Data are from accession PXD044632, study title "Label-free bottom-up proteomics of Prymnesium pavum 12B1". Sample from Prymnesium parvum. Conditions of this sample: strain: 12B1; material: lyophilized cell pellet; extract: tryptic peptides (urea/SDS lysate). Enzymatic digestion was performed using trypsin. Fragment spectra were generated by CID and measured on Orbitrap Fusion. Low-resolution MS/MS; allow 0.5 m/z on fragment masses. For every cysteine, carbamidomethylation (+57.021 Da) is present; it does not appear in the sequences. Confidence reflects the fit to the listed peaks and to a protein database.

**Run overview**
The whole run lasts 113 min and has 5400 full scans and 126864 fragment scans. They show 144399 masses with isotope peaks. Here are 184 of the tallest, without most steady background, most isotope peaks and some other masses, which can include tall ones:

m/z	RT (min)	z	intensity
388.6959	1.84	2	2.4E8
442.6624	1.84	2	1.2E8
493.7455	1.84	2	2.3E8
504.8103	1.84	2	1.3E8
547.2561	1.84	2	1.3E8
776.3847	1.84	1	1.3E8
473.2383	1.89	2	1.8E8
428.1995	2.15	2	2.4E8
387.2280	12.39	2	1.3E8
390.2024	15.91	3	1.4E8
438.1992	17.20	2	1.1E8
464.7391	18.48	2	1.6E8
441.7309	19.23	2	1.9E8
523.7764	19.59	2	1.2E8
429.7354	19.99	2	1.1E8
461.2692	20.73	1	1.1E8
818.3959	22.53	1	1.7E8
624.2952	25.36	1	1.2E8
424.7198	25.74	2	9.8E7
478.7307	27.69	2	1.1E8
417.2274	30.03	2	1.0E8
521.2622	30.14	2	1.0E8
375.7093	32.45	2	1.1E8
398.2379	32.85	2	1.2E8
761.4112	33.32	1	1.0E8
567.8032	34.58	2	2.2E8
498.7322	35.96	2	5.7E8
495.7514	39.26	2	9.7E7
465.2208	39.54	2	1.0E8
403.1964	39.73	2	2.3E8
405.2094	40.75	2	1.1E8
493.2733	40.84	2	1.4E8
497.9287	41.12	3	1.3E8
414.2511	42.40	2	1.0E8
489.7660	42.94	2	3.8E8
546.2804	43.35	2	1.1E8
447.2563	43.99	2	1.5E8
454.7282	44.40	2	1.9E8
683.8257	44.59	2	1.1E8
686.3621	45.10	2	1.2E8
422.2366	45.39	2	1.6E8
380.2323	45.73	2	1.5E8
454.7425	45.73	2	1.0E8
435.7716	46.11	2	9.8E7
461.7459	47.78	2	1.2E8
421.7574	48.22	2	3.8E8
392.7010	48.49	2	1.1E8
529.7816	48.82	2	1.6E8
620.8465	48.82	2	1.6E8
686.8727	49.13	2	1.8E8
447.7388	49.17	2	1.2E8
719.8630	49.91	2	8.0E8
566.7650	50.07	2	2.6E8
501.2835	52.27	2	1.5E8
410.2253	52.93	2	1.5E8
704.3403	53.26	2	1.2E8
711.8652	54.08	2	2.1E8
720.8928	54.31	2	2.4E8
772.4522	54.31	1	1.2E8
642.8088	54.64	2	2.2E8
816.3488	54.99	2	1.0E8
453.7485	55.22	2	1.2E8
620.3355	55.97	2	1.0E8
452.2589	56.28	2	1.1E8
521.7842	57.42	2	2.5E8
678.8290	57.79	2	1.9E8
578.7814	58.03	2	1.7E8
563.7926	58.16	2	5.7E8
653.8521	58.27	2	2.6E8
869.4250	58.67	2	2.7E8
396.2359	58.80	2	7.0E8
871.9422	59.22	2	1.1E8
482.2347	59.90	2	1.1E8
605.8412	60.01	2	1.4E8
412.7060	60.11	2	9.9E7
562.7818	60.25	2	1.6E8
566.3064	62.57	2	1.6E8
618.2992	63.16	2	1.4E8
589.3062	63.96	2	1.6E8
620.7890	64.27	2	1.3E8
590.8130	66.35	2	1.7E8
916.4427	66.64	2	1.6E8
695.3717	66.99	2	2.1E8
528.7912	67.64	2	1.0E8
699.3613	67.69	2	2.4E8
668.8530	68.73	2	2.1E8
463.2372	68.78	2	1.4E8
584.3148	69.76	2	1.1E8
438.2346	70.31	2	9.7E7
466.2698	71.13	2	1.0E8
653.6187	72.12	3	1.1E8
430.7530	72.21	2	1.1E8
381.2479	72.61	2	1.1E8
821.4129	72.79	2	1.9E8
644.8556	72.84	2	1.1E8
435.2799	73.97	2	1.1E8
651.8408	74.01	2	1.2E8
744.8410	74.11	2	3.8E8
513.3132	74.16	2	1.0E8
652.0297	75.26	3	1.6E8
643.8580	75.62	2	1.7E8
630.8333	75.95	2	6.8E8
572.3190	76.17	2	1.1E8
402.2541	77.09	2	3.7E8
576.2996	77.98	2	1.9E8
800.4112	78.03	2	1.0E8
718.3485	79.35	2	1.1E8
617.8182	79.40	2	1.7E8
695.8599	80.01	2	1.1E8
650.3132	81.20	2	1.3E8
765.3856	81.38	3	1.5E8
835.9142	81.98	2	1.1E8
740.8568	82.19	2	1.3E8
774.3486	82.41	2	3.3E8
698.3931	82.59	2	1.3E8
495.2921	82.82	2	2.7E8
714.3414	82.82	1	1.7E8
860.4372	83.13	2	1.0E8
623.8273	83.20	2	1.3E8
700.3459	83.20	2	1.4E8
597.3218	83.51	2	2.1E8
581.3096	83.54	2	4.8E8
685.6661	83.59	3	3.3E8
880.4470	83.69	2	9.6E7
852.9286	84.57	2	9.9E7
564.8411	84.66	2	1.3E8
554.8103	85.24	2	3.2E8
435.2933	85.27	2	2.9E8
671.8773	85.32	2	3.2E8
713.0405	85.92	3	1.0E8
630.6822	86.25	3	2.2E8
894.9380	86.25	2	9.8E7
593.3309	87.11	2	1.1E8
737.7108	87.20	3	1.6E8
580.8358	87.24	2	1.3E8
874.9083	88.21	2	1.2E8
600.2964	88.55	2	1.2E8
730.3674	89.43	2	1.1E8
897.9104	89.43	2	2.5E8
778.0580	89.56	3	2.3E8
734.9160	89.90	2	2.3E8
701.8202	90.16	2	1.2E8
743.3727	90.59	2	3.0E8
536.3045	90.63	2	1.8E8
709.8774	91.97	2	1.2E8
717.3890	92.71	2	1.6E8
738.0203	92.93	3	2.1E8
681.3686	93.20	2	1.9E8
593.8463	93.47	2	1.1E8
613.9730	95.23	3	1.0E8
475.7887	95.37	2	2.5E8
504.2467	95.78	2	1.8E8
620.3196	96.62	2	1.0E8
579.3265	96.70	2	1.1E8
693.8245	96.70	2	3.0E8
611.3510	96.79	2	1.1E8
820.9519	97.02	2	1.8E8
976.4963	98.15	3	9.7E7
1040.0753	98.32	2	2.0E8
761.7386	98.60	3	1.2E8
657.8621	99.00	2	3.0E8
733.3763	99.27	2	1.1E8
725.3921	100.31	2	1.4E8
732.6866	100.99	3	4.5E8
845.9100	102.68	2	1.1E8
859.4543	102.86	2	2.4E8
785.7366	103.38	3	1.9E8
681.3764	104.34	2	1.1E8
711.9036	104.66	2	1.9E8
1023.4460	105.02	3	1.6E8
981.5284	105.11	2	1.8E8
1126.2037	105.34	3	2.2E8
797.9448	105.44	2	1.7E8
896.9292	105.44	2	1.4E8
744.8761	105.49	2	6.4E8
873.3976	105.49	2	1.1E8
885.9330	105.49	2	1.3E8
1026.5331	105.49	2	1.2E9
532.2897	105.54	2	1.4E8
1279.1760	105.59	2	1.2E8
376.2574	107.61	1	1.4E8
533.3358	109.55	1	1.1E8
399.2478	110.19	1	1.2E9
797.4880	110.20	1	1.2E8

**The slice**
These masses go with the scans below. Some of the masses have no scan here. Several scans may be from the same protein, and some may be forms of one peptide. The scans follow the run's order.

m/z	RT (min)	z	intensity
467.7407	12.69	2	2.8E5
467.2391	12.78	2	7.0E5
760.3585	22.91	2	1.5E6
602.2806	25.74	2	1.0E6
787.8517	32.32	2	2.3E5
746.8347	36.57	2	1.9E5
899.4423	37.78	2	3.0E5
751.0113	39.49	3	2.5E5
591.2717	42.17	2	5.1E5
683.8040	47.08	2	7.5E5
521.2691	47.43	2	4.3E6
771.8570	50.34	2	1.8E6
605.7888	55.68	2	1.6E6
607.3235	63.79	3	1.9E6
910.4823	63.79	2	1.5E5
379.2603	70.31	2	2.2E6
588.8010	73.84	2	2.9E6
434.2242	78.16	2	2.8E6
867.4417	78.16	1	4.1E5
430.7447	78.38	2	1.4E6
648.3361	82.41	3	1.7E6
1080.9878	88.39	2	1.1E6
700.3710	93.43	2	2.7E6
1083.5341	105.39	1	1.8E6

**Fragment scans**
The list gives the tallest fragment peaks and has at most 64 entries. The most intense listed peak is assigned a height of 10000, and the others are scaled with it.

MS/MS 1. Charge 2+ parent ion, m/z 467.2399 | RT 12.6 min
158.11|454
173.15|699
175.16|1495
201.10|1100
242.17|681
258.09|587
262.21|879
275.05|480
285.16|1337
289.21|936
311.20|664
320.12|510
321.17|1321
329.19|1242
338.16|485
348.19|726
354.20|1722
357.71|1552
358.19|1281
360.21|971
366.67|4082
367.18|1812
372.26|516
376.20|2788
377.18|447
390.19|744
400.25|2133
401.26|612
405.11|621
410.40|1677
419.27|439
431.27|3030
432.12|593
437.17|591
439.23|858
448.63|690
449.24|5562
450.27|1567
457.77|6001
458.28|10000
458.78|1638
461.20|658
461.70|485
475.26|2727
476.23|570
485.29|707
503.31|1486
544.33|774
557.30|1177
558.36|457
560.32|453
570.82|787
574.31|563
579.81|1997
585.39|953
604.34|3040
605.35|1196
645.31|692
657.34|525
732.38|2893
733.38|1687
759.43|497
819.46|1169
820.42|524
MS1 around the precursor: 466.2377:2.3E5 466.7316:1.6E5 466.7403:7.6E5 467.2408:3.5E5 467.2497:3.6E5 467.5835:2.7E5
Ranking:
1. SSNTLAAGGR, 99%
From: Uncharacterized protein (AB1Y20_005176, A0AB34J3J8)
Marked peaks:
175.16 → b(2) or y(1)
289.21 → y(3) or b(3)
360.21 → y(4)
372.26 → b(4)-18
390.19 → b(4)
431.27 → y(5)
432.12 → y(5) M+1
458.28 → parent-18^2
485.29 → b(5)-18
503.31 → b(5)
544.33 → y(6)
557.30 → b(6)-17
558.36 → b(6)-17 M+1
574.31 → b(6)

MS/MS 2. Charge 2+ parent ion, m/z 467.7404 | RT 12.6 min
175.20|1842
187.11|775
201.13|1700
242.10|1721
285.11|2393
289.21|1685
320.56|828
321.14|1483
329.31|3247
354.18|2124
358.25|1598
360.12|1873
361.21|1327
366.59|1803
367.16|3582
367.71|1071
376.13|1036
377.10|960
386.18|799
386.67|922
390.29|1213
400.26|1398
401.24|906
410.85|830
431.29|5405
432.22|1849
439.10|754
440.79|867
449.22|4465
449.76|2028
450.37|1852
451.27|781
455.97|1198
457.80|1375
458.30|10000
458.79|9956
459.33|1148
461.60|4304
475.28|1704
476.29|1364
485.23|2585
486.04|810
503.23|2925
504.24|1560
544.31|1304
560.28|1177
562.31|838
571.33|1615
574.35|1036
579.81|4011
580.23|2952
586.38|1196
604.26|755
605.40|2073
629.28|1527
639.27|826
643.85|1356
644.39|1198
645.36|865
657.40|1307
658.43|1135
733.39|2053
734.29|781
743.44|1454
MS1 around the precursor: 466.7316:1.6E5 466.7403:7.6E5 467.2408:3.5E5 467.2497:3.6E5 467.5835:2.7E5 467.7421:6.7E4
Ranking:
1. SSNTLAAGGR picked at isotope +1, 99%
From: Uncharacterized protein (AB1Y20_005176, A0AB34J3J8)
Marked peaks:
175.20 → y(1) or b(2)
289.21 → y(3) or b(3)
360.12 → y(4)
390.29 → b(4)
431.29 → y(5)
432.22 → y(5) M+1
458.30 → parent-18^2
485.23 → b(5)-18
486.04 → b(5)-18 M+1
503.23 → b(5)
544.31 → y(6)
574.35 → b(6)

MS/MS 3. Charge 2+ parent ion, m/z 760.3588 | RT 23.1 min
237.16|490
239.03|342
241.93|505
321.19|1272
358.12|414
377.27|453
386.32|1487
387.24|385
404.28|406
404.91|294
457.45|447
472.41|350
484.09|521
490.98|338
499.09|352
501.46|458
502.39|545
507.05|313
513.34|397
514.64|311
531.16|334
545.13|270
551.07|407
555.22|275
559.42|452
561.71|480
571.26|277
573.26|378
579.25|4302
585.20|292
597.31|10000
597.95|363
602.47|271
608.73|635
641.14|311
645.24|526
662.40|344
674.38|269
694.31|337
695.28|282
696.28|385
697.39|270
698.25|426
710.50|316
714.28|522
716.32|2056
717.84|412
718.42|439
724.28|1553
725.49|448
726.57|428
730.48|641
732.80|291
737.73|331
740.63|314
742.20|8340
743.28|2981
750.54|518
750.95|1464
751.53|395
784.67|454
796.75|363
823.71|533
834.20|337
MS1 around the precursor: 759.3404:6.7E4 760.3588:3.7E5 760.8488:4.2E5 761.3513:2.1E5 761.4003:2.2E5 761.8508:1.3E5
Ranking: no reliable match

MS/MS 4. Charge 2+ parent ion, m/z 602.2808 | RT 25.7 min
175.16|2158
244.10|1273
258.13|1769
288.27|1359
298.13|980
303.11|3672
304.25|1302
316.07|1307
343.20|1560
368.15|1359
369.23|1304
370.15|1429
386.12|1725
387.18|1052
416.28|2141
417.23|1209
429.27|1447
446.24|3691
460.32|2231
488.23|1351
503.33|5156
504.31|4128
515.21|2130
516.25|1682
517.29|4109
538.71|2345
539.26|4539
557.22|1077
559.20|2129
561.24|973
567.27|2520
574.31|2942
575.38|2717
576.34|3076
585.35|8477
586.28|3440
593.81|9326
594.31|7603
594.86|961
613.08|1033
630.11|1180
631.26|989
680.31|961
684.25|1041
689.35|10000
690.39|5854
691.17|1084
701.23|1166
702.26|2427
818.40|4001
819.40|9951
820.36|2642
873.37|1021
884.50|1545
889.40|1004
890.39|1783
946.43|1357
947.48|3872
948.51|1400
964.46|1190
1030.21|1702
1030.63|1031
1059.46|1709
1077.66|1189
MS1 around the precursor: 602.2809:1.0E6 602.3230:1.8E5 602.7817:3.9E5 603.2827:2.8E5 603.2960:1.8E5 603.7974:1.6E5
Ranking:
1. AGEGAEDASIQR, 99%
From: Late endosomal/lysosomal adaptor and MAPK and MTOR activator 5 (AB1Y20_008511, A0AB34ITR2)
Marked peaks:
175.16 → y(1)
258.13 → b(3)
303.11 → y(2)
368.15 → b(5)-18
386.12 → b(5)
416.28 → y(3)
503.33 → y(4)
515.21 → b(6)
574.31 → y(5)
630.11 → b(7)
689.35 → y(6)
690.39 → y(6) M+1
701.23 → b(8)
818.40 → y(7)
873.37 → a(10)
889.40 → y(8)
946.43 → y(9)

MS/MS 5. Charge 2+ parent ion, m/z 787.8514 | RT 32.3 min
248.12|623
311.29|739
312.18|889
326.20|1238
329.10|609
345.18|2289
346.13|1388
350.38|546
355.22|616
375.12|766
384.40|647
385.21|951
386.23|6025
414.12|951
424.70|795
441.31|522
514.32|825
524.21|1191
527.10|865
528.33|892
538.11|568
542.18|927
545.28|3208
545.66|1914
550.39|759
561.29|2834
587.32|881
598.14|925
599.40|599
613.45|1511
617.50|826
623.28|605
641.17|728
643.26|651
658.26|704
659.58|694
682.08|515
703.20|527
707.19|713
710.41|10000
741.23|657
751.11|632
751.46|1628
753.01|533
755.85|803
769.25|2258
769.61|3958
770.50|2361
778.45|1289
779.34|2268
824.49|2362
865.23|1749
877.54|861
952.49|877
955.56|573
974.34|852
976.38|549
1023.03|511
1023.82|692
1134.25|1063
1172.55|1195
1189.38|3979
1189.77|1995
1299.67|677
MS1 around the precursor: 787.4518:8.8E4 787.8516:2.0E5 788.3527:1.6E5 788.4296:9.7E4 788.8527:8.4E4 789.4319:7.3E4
Ranking:
1. M[Oxidation]QEM[Oxidation]AQNPNLPNR, 99%
From: Eukaryotic translation initiation factor 4 gamma 2 (AB1Y20_001368, A0AB34K842)
Marked peaks:
248.12 → a(2)
386.23 → y(3)
524.21 → a(4)
613.45 → y(5)
623.28 → b(5)
710.41 → y(6)
751.46 → b(6)
824.49 → y(7)
865.23 → b(7)
952.49 → y(8)
1172.55 → b(10)-17
1189.38 → b(10)
1299.67 → y(11)

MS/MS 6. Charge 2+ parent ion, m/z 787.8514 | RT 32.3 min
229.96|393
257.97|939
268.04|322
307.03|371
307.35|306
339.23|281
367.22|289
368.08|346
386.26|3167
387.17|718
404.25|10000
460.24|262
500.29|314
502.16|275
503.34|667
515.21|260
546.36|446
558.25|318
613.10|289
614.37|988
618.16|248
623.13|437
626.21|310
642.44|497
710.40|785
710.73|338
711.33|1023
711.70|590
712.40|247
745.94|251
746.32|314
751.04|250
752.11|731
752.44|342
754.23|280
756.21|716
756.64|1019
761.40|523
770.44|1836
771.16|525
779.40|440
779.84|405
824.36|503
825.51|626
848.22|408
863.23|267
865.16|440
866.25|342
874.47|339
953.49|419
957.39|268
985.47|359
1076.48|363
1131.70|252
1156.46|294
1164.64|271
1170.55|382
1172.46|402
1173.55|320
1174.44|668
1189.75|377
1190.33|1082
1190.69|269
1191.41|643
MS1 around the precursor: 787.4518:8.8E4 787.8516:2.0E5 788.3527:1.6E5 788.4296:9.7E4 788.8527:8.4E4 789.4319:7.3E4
Same precursor as scan 5 and at about the same time. Shared peaks include scan 5's b(5), b(7), y(3), y(6) and y(7).
Ranking:
1. M[Oxidation]QEM[Oxidation]AQNPNLPNR, 99%
From: Eukaryotic translation initiation factor 4 gamma 2 (AB1Y20_001368, A0AB34K842)
Marked peaks:
257.97 → b(2)-18
368.08 → y(3)-18
386.26 → y(3)
623.13 → b(5)
710.40 → y(6)
824.36 → y(7)
848.22 → b(7)-17
865.16 → b(7)
1076.48 → b(9)
1170.55 → y(10)
1172.46 → b(10)-17
1173.55 → b(10)-17 M+1

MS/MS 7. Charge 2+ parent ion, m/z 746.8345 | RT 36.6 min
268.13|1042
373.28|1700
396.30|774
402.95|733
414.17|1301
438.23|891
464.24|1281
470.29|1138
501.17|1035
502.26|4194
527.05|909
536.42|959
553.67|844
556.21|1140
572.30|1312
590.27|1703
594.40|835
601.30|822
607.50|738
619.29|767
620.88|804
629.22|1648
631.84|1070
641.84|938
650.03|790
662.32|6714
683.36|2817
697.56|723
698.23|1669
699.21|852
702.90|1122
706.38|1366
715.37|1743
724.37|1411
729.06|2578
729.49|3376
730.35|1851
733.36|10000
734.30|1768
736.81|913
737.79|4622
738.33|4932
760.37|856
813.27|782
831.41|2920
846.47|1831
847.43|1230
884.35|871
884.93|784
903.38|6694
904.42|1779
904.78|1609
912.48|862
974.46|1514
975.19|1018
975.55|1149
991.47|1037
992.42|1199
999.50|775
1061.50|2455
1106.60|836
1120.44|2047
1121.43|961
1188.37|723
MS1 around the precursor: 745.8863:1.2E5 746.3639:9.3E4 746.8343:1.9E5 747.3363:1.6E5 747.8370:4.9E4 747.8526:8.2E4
Ranking:
1. GGTSESAGLACEPTR, 99%
From: Uncharacterized protein (AB1Y20_005176, A0AB34J3J8)
Marked peaks:
373.28 → y(3)
414.17 → b(5)-18
501.17 → b(6)-18
502.26 → y(4)
572.30 → b(7)-18
590.27 → b(7)
619.29 → a(8)
629.22 → b(8)-18
662.32 → y(5)
715.37 → y(6)-18
733.36 → y(6)
734.30 → y(6) M+1
738.33 → parent-18^2
760.37 → b(9)
813.27 → b(10)-18
831.41 → b(10)
846.47 → y(7)
847.43 → y(7) M+1
903.38 → y(8)
904.42 → y(8) M+1
974.46 → y(9)
991.47 → b(11)
1061.50 → y(10)
1120.44 → b(12)
1121.43 → b(12) M+1

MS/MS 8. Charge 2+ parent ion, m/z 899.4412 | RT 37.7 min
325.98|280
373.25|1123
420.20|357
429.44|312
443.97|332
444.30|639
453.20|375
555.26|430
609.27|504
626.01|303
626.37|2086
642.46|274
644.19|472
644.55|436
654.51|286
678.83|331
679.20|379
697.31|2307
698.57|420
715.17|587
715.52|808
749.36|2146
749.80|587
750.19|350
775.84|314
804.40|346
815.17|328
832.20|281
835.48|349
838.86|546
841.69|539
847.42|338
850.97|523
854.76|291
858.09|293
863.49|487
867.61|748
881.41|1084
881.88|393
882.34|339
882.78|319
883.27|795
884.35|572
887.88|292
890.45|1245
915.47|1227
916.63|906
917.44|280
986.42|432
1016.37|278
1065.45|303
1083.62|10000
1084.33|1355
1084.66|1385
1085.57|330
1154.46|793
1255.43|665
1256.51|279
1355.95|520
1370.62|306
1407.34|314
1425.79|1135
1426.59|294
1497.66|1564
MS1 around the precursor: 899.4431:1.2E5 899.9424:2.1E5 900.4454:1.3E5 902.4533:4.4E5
Ranking:
1. AASAP[Oxidation]ETAPAPSSTVAPEK, 70%
2. something else, 30%
From: Eukaryotic translation initiation factor 4 gamma 2 (AB1Y20_001368, A0AB34K842), if the peptide is right
Marked peaks:
373.25 → y(3)
444.30 → y(4)
626.37 → y(6)-18 or b(7)-18
697.31 → b(8)-18
715.52 → b(8)
749.36 → y(15)^2
883.27 → b(10)
884.35 → b(10) M+1
890.45 → parent-18^2
915.47 → y(9)
916.63 → y(9) M+1
986.42 → y(10)
1065.45 → y(11)-18
1083.62 → y(11)
1425.79 → b(16)
1426.59 → b(16) M+1
1497.66 → y(15)

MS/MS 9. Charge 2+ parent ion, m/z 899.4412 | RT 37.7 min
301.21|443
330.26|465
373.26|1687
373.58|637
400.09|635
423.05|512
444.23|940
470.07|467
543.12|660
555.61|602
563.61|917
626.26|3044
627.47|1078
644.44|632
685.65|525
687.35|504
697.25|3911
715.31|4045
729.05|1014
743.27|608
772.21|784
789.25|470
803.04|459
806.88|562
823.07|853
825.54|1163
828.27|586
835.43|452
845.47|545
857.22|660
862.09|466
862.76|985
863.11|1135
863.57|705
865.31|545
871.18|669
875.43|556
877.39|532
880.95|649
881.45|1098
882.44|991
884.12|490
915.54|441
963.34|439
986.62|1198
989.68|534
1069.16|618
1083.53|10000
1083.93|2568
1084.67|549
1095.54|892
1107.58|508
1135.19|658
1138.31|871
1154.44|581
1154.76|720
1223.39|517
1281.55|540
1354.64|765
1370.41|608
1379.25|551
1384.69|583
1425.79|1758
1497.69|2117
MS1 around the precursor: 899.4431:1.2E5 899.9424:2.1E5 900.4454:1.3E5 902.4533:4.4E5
Ranking:
1. AASAP[Oxidation]ETAPAPSSTVAPEK, 90%
From: Eukaryotic translation initiation factor 4 gamma 2 (AB1Y20_001368, A0AB34K842)
Marked peaks:
301.21 → b(4)
373.26 → y(3)
444.23 → y(4)
626.26 → b(7)-18
687.35 → a(8)
697.25 → b(8)-18
715.31 → b(8)
865.31 → b(10)-18
915.54 → y(9)
986.62 → y(10)
1083.53 → y(11)
1354.64 → b(15)
1384.69 → y(14)
1425.79 → b(16)
1497.69 → y(15)

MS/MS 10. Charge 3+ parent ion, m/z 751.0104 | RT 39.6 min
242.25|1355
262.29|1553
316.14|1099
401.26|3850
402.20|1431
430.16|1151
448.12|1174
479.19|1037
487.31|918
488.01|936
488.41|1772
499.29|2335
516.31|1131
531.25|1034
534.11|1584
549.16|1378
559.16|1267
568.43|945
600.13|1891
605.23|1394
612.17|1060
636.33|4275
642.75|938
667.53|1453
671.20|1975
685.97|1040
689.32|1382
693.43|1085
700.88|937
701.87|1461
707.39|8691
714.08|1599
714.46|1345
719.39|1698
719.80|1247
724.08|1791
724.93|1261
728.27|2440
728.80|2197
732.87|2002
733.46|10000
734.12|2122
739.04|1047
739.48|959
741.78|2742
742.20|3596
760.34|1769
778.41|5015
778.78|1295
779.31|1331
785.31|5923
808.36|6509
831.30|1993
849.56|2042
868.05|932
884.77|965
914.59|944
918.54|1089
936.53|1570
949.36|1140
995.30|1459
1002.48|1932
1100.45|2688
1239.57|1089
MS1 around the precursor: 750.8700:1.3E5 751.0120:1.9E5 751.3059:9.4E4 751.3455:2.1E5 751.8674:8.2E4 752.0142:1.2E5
Ranking:
1. LDAAQSQAP[Oxidation]SDSGASAAASTEATK, 35%
2. something else, 65%
From: Eukaryotic translation initiation factor 4 gamma 2 (AB1Y20_001368, A0AB34K842), if the peptide is right
Marked peaks:
448.12 → y(4)
499.29 → b(5)
531.25 → y(5)-18
549.16 → y(5)
636.33 → y(6)
689.32 → y(7)-18
701.87 → b(15)^2
707.39 → y(7)
714.46 → b(7)
734.12 → y(16)^2
760.34 → y(17)-18^2 or y(8)-18
778.41 → y(8)
785.31 → b(8)
808.36 → b(18)^2
849.56 → y(9)
936.53 → y(10)
1002.48 → b(22)^2
1100.45 → b(11)

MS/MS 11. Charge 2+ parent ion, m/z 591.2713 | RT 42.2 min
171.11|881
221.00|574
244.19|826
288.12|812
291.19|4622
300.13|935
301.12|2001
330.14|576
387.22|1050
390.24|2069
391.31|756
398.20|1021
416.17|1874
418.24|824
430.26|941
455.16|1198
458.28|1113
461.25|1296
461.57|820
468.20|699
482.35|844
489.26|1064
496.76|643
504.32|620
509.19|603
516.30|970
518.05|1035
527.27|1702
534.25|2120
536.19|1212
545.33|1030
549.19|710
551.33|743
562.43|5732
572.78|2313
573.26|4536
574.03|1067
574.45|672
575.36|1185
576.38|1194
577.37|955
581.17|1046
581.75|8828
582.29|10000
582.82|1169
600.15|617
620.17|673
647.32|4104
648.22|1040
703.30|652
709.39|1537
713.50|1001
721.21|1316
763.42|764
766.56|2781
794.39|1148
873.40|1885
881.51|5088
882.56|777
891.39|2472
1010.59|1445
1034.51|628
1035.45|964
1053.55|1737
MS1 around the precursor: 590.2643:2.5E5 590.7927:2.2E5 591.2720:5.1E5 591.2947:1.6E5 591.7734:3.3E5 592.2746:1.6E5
Ranking:
1. GAGDDGFTAVGSK, 99%
From: Eukaryotic translation initiation factor 4 gamma 2 (AB1Y20_001368, A0AB34K842)
Marked peaks:
291.19 → y(3)
301.12 → b(4)
390.24 → y(4)
391.31 → y(4) M+1
398.20 → b(5)-18
416.17 → b(5)
455.16 → b(6)-18
461.25 → y(5)
527.27 → y(11)^2
545.33 → y(6)-17
562.43 → y(6)
582.29 → parent-18^2
620.17 → b(7)
703.30 → b(8)-18
709.39 → y(7)
721.21 → b(8)
766.56 → y(8)
873.40 → b(10)-18
881.51 → y(9)
882.56 → y(9) M+1
891.39 → b(10)
1035.45 → b(12)
1053.55 → y(11)

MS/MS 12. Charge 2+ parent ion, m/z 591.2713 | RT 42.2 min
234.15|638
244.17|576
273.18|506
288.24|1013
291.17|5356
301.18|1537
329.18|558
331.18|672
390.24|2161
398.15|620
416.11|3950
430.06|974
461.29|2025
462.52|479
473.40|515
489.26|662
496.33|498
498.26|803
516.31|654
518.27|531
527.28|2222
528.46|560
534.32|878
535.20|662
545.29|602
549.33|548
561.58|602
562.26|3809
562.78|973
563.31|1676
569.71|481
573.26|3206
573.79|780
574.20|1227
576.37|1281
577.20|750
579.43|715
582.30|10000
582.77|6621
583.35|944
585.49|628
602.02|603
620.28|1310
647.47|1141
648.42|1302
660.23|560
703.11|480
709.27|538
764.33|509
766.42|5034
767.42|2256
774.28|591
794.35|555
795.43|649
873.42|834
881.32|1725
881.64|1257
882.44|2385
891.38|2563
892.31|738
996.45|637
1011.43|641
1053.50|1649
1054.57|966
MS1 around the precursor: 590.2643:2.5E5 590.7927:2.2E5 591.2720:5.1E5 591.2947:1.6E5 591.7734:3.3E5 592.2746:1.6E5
Same precursor as scan 11 and at about the same time. Shared peaks include that scan's y(3), y(4), y(5), y(6), y(8), y(9), y(11) and y(11)^2.
Ranking:
1. GAGDDGFTAVGSK, 99%
From: Eukaryotic translation initiation factor 4 gamma 2 (AB1Y20_001368, A0AB34K842)
Marked peaks:
234.15 → y(2)
291.17 → y(3)
301.18 → b(4)
390.24 → y(4)
398.15 → b(5)-18
416.11 → b(5)
461.29 → y(5)
527.28 → y(11)^2
545.29 → y(6)-17
562.26 → y(6)
562.78 → y(12)^2
582.30 → parent-18^2
620.28 → b(7)
764.33 → a(9)
766.42 → y(8)
767.42 → y(8) M+1
774.28 → b(9)-18
873.42 → b(10)-18
881.32 → y(9)
891.38 → b(10)
892.31 → b(10) M+1
996.45 → y(10)
1053.50 → y(11)
1054.57 → y(11) M+1

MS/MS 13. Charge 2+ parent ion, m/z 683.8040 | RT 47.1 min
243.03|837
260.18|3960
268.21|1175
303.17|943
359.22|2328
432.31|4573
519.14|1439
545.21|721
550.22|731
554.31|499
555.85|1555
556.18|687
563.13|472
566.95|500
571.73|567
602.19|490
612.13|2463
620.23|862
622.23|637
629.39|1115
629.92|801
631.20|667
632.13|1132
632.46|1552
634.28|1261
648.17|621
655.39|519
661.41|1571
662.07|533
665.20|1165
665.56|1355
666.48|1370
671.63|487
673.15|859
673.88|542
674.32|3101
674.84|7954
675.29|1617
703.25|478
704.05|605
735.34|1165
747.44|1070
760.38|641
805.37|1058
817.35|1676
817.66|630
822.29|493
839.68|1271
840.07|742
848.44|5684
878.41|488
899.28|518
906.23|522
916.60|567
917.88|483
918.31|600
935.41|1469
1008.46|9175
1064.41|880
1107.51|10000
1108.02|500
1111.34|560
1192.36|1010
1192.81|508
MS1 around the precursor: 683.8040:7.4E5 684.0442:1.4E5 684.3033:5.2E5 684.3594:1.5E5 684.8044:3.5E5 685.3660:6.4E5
Ranking:
1. VCVCTDSIEQR, 99%
From: Eukaryotic translation initiation factor 4 gamma 2 (AB1Y20_001368, A0AB34K842)
Marked peaks:
260.18 → b(2)
303.17 → y(2)
359.22 → b(3)
432.31 → y(3)
519.14 → b(4)
554.31 → y(9)^2
602.19 → b(5)-18
620.23 → b(5)
632.46 → y(5)
634.28 → y(10)^2
674.84 → parent-18^2
735.34 → b(6)
747.44 → y(6)
822.29 → b(7)
848.44 → y(7)
935.41 → b(8)
1008.46 → y(8)
1064.41 → b(9)
1107.51 → y(9)

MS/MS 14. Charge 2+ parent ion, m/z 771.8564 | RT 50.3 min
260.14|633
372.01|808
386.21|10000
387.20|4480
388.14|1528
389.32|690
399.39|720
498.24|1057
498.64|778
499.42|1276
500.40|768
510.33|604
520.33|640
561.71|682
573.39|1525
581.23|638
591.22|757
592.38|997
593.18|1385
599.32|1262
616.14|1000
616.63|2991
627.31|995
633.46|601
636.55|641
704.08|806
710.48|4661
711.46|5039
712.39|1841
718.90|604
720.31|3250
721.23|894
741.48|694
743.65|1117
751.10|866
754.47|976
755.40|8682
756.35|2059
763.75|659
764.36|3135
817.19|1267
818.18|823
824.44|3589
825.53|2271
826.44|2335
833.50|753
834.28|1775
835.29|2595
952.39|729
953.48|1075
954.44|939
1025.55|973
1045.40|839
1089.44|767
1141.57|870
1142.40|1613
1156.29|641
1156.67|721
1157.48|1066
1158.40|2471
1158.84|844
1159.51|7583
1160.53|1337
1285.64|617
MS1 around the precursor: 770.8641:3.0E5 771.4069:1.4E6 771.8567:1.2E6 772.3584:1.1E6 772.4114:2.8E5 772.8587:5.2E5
Compared with scan 5, this peptide measures about 31.99 Da lighter. The peaks in common include scan 5's y(3), y(6), y(7) and y(8). Shifted by that mass: scan 5's b(5) to 591.22, b(7) to 833.50, b(10) to 1157.48.
Ranking:
1. MQEMAQNPNLPNR, 99%
From: Eukaryotic translation initiation factor 4 gamma 2 (AB1Y20_001368, A0AB34K842)
Marked peaks:
260.14 → b(2)
372.01 → b(3)-17
386.21 → y(3)
499.42 → y(4)
520.33 → b(4)
573.39 → b(5)-18
591.22 → b(5)
633.46 → y(11)-18^2
710.48 → y(6)
824.44 → y(7)
825.53 → y(7) M+1
833.50 → b(7)
952.39 → y(8)
1157.48 → b(10)

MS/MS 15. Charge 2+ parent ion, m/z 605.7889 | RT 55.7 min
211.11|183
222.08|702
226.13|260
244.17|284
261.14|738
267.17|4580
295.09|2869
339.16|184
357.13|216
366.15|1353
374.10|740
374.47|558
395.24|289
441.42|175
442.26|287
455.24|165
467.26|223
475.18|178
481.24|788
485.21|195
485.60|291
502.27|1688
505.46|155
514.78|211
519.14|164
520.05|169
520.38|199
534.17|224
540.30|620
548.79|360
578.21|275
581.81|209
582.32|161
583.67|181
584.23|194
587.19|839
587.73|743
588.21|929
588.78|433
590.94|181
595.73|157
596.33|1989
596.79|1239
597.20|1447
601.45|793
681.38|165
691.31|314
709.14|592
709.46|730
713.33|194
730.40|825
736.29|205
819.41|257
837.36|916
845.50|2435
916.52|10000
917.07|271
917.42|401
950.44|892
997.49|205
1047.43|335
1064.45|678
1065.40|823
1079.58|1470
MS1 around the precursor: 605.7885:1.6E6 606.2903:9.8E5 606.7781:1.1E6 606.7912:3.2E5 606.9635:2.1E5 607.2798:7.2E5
Ranking:
1. MYADEVQLNK, 99%
From: Eukaryotic translation initiation factor 4 gamma 2 (AB1Y20_001368, A0AB34K842)
Marked peaks:
244.17 → y(2)-17
261.14 → y(2)
267.17 → a(2)
295.09 → b(2)
366.15 → b(3)
481.24 → b(4)
502.27 → y(4)
540.30 → y(9)^2
596.79 → parent-18^2
601.45 → y(5)
691.31 → b(6)-18
730.40 → y(6)
819.41 → b(7)-18
837.36 → b(7)
845.50 → y(7)
916.52 → y(8)
950.44 → b(8)
1047.43 → b(9)-17
1064.45 → b(9)
1079.58 → y(9)

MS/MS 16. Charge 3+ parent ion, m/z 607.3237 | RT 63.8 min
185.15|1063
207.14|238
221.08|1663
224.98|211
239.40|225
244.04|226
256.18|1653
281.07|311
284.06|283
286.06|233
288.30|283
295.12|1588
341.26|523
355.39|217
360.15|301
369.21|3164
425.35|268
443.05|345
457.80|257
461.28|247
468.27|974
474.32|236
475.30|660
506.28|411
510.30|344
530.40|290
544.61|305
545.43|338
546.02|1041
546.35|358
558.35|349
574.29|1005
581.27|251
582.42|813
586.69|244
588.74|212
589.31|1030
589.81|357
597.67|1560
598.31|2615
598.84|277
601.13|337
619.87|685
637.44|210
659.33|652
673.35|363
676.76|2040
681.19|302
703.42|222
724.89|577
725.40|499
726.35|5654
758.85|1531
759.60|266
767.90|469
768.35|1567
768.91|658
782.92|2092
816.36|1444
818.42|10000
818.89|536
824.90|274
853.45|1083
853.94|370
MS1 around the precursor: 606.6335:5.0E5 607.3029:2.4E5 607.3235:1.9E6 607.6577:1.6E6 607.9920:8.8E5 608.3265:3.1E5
Ranking:
1. AIAIVNPTTHEVVNADR, 99%
From: Eukaryotic translation initiation factor 4 gamma 2 (AB1Y20_001368, A0AB34K842)
Marked peaks:
185.15 → b(2)
256.18 → b(3)
369.21 → b(4)
468.27 → b(5)
475.30 → y(4)
546.02 → y(15)^3
574.29 → y(5)
582.42 → b(6)
619.87 → y(11)^2
676.76 → y(12)^2
726.35 → y(13)^2
782.92 → y(14)^2
818.42 → y(15)^2

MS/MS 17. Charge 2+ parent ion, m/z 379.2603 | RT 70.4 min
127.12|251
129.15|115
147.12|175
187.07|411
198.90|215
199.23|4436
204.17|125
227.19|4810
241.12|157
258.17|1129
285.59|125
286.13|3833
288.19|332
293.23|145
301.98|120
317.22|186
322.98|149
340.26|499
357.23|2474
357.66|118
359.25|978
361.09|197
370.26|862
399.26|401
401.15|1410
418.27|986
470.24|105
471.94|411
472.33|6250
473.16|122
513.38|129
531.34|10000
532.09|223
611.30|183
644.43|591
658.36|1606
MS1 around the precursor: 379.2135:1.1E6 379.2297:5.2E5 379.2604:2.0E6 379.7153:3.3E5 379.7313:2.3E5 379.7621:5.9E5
Ranking:
1. LLLTIGK, 95%
From: Eukaryotic translation initiation factor 4 gamma 2 (AB1Y20_001368, A0AB34K842)
Marked peaks:
147.12 → y(1)
187.07 → y(2)-17
199.23 → a(2)
204.17 → y(2)
227.19 → b(2)
317.22 → y(3)
340.26 → b(3)
370.26 → parent-18^2
401.15 → y(4)-17
418.27 → y(4)
531.34 → y(5)
644.43 → y(6)

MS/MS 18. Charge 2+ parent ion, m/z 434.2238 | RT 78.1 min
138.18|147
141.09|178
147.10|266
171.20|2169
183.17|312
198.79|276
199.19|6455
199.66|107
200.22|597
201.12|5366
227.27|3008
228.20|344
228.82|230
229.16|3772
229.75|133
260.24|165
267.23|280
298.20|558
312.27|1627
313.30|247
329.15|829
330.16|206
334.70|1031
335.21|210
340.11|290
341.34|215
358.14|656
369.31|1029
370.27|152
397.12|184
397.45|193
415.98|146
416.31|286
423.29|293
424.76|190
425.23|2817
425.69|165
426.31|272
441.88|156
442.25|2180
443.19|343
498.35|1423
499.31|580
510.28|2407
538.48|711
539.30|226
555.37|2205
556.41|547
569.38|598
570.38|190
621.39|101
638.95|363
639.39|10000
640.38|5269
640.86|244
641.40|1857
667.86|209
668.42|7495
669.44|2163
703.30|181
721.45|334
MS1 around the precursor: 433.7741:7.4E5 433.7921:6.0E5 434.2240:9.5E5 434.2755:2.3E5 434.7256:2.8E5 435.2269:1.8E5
Ranking:
1. DLESYLK, 95%
From: Eukaryotic translation initiation factor 4 gamma 2 (AB1Y20_001368, A0AB34K842)
Marked peaks:
147.10 → y(1)
201.12 → a(2)
229.16 → b(2)
340.11 → b(3)-18
358.14 → b(3)
423.29 → y(3)
425.23 → parent-18^2
510.28 → y(4)
639.39 → y(5)
640.38 → y(5) M+1
721.45 → b(6)

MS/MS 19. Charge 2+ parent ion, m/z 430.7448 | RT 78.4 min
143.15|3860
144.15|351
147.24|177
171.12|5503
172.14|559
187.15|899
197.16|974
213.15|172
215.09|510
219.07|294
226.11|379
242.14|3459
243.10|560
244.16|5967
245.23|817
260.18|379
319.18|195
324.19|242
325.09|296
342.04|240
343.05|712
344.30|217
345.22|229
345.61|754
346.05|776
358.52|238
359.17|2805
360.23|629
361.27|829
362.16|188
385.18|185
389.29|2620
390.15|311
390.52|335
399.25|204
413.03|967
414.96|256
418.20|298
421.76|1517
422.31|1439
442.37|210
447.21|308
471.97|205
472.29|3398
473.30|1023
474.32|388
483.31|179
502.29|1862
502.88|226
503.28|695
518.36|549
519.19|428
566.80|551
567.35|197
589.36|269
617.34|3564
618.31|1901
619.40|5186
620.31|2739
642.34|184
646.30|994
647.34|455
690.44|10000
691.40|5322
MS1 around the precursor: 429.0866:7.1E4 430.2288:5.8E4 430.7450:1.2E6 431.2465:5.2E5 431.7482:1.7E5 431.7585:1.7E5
Ranking:
1. GLAFLDPK, 99%
From: Eukaryotic translation initiation factor 4 gamma 2 (AB1Y20_001368, A0AB34K842)
Marked peaks:
143.15 → a(2)
171.12 → b(2)
226.11 → y(2)-18
242.14 → b(3)
244.16 → y(2)
359.17 → y(3)
360.23 → y(3) M+1
361.27 → a(4)
389.29 → b(4)
390.15 → b(4) M+1
421.76 → parent-18^2
472.29 → y(4)
473.30 → y(4) M+1
502.29 → b(5)
589.36 → a(6)
617.34 → b(6)
618.31 → b(6) M+1
619.40 → y(5)
620.31 → y(5) M+1
690.44 → y(6)
691.40 → y(6) M+1

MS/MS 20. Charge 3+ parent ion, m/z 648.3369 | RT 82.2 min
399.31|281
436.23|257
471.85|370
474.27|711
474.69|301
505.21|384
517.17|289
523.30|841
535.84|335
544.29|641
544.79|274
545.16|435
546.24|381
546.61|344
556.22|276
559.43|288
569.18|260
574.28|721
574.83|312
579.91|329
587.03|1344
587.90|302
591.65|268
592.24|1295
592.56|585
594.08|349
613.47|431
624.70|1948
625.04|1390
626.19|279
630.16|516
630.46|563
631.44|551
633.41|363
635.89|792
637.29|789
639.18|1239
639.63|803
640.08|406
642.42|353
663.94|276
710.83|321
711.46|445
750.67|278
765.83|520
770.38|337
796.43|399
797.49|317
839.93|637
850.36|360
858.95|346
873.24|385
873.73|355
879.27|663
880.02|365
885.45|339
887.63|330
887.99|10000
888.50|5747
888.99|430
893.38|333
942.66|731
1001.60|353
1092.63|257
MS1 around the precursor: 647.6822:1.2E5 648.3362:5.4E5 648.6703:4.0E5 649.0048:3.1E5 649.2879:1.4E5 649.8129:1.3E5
Ranking:
1. APPFMETVKPLVQSENR, 99%
From: Eukaryotic translation initiation factor 4 gamma 2 (AB1Y20_001368, A0AB34K842)
Marked peaks:
505.21 → y(4)
544.29 → b(5)
592.24 → y(15)^3
624.70 → y(16)^3
633.41 → y(5)
887.99 → y(15)^2
1001.60 → b(9)

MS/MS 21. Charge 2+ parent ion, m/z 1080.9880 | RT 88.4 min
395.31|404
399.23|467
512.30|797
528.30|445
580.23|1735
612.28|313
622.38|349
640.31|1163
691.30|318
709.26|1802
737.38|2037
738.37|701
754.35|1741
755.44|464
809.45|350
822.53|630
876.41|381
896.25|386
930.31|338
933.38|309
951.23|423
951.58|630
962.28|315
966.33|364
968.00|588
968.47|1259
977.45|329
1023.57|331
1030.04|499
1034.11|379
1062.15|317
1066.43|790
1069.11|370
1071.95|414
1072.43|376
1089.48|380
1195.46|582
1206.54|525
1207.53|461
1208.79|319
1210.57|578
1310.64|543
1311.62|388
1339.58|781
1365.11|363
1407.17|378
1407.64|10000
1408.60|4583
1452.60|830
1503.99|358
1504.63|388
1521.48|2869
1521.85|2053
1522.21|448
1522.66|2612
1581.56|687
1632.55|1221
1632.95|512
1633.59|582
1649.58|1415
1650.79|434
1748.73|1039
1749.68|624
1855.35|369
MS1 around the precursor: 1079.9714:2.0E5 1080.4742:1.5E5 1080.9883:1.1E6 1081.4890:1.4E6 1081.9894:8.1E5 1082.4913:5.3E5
Ranking:
1. LLGEVQNPDEDEIECLCK, 99%
From: Eukaryotic translation initiation factor 4 gamma 2 (AB1Y20_001368, A0AB34K842)
Marked peaks:
395.31 → b(4)-18
512.30 → b(5)
580.23 → y(4)
612.28 → a(6)
622.38 → b(6)-18
640.31 → b(6)
691.30 → y(5)-18
709.26 → y(5)
737.38 → b(7)-17
738.37 → b(7)-17 M+1
754.35 → b(7)
755.44 → b(7) M+1
933.38 → y(7)-18
966.33 → b(9)
968.00 → y(16)^2
1066.43 → y(8)
1071.95 → parent-18^2
1195.46 → y(9)
1210.57 → b(11)
1310.64 → y(10)
1339.58 → b(12)
1407.64 → y(11)
1408.60 → y(11) M+1
1452.60 → b(13)
1504.63 → y(12)-17
1521.48 → y(12)
1581.56 → b(14)
1632.55 → y(13)-17
1649.58 → y(13)
1748.73 → y(14)
1749.68 → y(14) M+1

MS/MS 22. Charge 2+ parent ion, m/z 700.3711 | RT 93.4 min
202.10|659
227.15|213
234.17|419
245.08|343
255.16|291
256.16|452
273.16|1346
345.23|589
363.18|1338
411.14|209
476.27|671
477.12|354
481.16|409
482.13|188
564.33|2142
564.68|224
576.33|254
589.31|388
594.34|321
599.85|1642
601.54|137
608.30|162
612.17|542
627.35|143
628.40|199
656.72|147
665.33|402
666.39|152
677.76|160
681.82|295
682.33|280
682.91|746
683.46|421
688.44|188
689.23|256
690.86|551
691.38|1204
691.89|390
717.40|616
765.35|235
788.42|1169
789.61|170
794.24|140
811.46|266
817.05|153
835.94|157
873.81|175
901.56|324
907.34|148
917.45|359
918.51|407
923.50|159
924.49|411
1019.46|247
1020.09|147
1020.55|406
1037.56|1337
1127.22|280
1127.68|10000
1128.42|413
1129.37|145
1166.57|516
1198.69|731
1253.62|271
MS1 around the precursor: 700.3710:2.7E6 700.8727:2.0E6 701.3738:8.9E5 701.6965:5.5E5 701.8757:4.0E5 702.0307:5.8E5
Ranking:
1. NSAPELAQLLESK, 99%
From: Eukaryotic translation initiation factor 4 gamma 2 (AB1Y20_001368, A0AB34K842)
Marked peaks:
202.10 → b(2)
234.17 → y(2)
245.08 → a(3)
255.16 → b(3)-18
256.16 → b(3)-17
273.16 → b(3)
345.23 → y(3)-18
363.18 → y(3)
476.27 → y(4)
481.16 → b(5)-18
564.33 → y(10)^2
589.31 → y(5)
594.34 → b(6)-18
599.85 → y(11)^2
612.17 → b(6)
665.33 → b(7)-18
683.46 → b(7)
691.38 → parent-18^2
717.40 → y(6)
788.42 → y(7)
789.61 → y(7) M+1
811.46 → b(8)
901.56 → y(8)
924.49 → b(9)
1019.46 → b(10)-18
1020.55 → b(10)-17
1037.56 → b(10)
1127.68 → y(10)
1166.57 → b(11)
1198.69 → y(11)
1253.62 → b(12)

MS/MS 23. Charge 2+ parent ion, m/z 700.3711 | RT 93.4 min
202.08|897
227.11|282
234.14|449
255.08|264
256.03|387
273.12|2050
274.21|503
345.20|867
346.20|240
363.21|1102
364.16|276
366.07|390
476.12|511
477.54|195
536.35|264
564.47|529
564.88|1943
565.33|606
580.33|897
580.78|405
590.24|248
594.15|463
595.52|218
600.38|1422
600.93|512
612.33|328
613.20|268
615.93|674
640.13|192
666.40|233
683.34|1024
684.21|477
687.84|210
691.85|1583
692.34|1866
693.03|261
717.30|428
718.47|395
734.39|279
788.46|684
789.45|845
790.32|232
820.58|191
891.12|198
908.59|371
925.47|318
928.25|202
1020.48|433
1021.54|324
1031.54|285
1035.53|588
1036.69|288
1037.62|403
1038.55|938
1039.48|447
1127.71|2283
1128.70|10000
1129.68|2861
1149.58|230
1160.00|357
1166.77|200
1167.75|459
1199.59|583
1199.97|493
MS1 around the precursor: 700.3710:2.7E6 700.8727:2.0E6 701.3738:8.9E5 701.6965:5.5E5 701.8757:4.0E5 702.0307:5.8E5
The same precursor as scan 22 and at about the same time. Shared peaks include that scan's b(6), b(7), b(10), y(2), y(3), y(7), y(10) and y(10)^2.
Ranking:
1. NSAPELAQLLESK, 99%
From: Eukaryotic translation initiation factor 4 gamma 2 (AB1Y20_001368, A0AB34K842)
Marked peaks:
202.08 → b(2)
234.14 → y(2)
255.08 → b(3)-18
256.03 → b(3)-17
273.12 → b(3)
345.20 → y(3)-18
363.21 → y(3)
364.16 → y(3) M+1
564.47 → y(10)^2
612.33 → b(6)
666.40 → b(7)-17
683.34 → b(7)
684.21 → b(7) M+1
692.34 → parent-17^2
788.46 → y(7)
1020.48 → b(10)-17
1021.54 → b(10)-17 M+1
1037.62 → b(10)
1127.71 → y(10)
1149.58 → b(11)-17

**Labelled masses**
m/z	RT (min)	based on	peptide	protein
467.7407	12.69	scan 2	SSNTLAAGGR picked at isotope +1	Uncharacterized protein (A0AB34J3J8)
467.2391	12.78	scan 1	SSNTLAAGGR	Uncharacterized protein (A0AB34J3J8)
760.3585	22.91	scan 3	unknown	-
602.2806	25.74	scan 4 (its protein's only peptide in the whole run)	AGEGAEDASIQR	Late endosomal/lysosomal adaptor and MAPK and MTOR activator 5 (A0AB34ITR2) (rests on one peptide)
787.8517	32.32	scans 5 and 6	M[Oxidation]QEM[Oxidation]AQNPNLPNR	Eukaryotic translation initiation factor 4 gamma 2 (A0AB34K842)
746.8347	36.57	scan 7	GGTSESAGLACEPTR	Uncharacterized protein (A0AB34J3J8)
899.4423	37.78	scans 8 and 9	AASAP[Oxidation]ETAPAPSSTVAPEK	Eukaryotic translation initiation factor 4 gamma 2 (A0AB34K842)
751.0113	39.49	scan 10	LDAAQSQAP[Oxidation]SDSGASAAASTEATK (only a guess)	Eukaryotic translation initiation factor 4 gamma 2 (A0AB34K842), if the peptide is right
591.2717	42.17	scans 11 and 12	GAGDDGFTAVGSK	Eukaryotic translation initiation factor 4 gamma 2 (A0AB34K842)
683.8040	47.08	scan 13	VCVCTDSIEQR	Eukaryotic translation initiation factor 4 gamma 2 (A0AB34K842)
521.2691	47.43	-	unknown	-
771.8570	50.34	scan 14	MQEMAQNPNLPNR	Eukaryotic translation initiation factor 4 gamma 2 (A0AB34K842)
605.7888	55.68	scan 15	MYADEVQLNK	Eukaryotic translation initiation factor 4 gamma 2 (A0AB34K842)
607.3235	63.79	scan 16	AIAIVNPTTHEVVNADR	Eukaryotic translation initiation factor 4 gamma 2 (A0AB34K842)
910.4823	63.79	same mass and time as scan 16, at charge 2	AIAIVNPTTHEVVNADR	Eukaryotic translation initiation factor 4 gamma 2 (A0AB34K842)
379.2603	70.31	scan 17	LLLTIGK	Eukaryotic translation initiation factor 4 gamma 2 (A0AB34K842)
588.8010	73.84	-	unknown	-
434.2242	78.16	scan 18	DLESYLK	Eukaryotic translation initiation factor 4 gamma 2 (A0AB34K842)
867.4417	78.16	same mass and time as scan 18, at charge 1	DLESYLK	Eukaryotic translation initiation factor 4 gamma 2 (A0AB34K842)
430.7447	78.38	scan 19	GLAFLDPK	Eukaryotic translation initiation factor 4 gamma 2 (A0AB34K842)
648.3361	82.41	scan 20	APPFMETVKPLVQSENR	Eukaryotic translation initiation factor 4 gamma 2 (A0AB34K842)
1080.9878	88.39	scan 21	LLGEVQNPDEDEIECLCK	Eukaryotic translation initiation factor 4 gamma 2 (A0AB34K842)
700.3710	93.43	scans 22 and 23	NSAPELAQLLESK	Eukaryotic translation initiation factor 4 gamma 2 (A0AB34K842)
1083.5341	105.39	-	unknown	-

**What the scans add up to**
- Scans 1, 2 and 7: 2 peptides of Uncharacterized protein (AB1Y20_005176, A0AB34J3J8). These scans cover residues 103-112 and 115-129 of its 328 residues.
- Scans 5, 6, 9, 11, 12, 13, 14, 15, 16, 17, 18, 19, 20, 21, 22 and 23: 12 peptides of Eukaryotic translation initiation factor 4 gamma 2 (AB1Y20_001368, A0AB34K842). These scans cover residues 177-193, 375-393, 601-617, 787-811, 829-841, 910-922, 1125-1134, 1141-1161, 1177-1183 and 1256-1266 of its 1351 residues. Scans 8 and 10 may belong here too.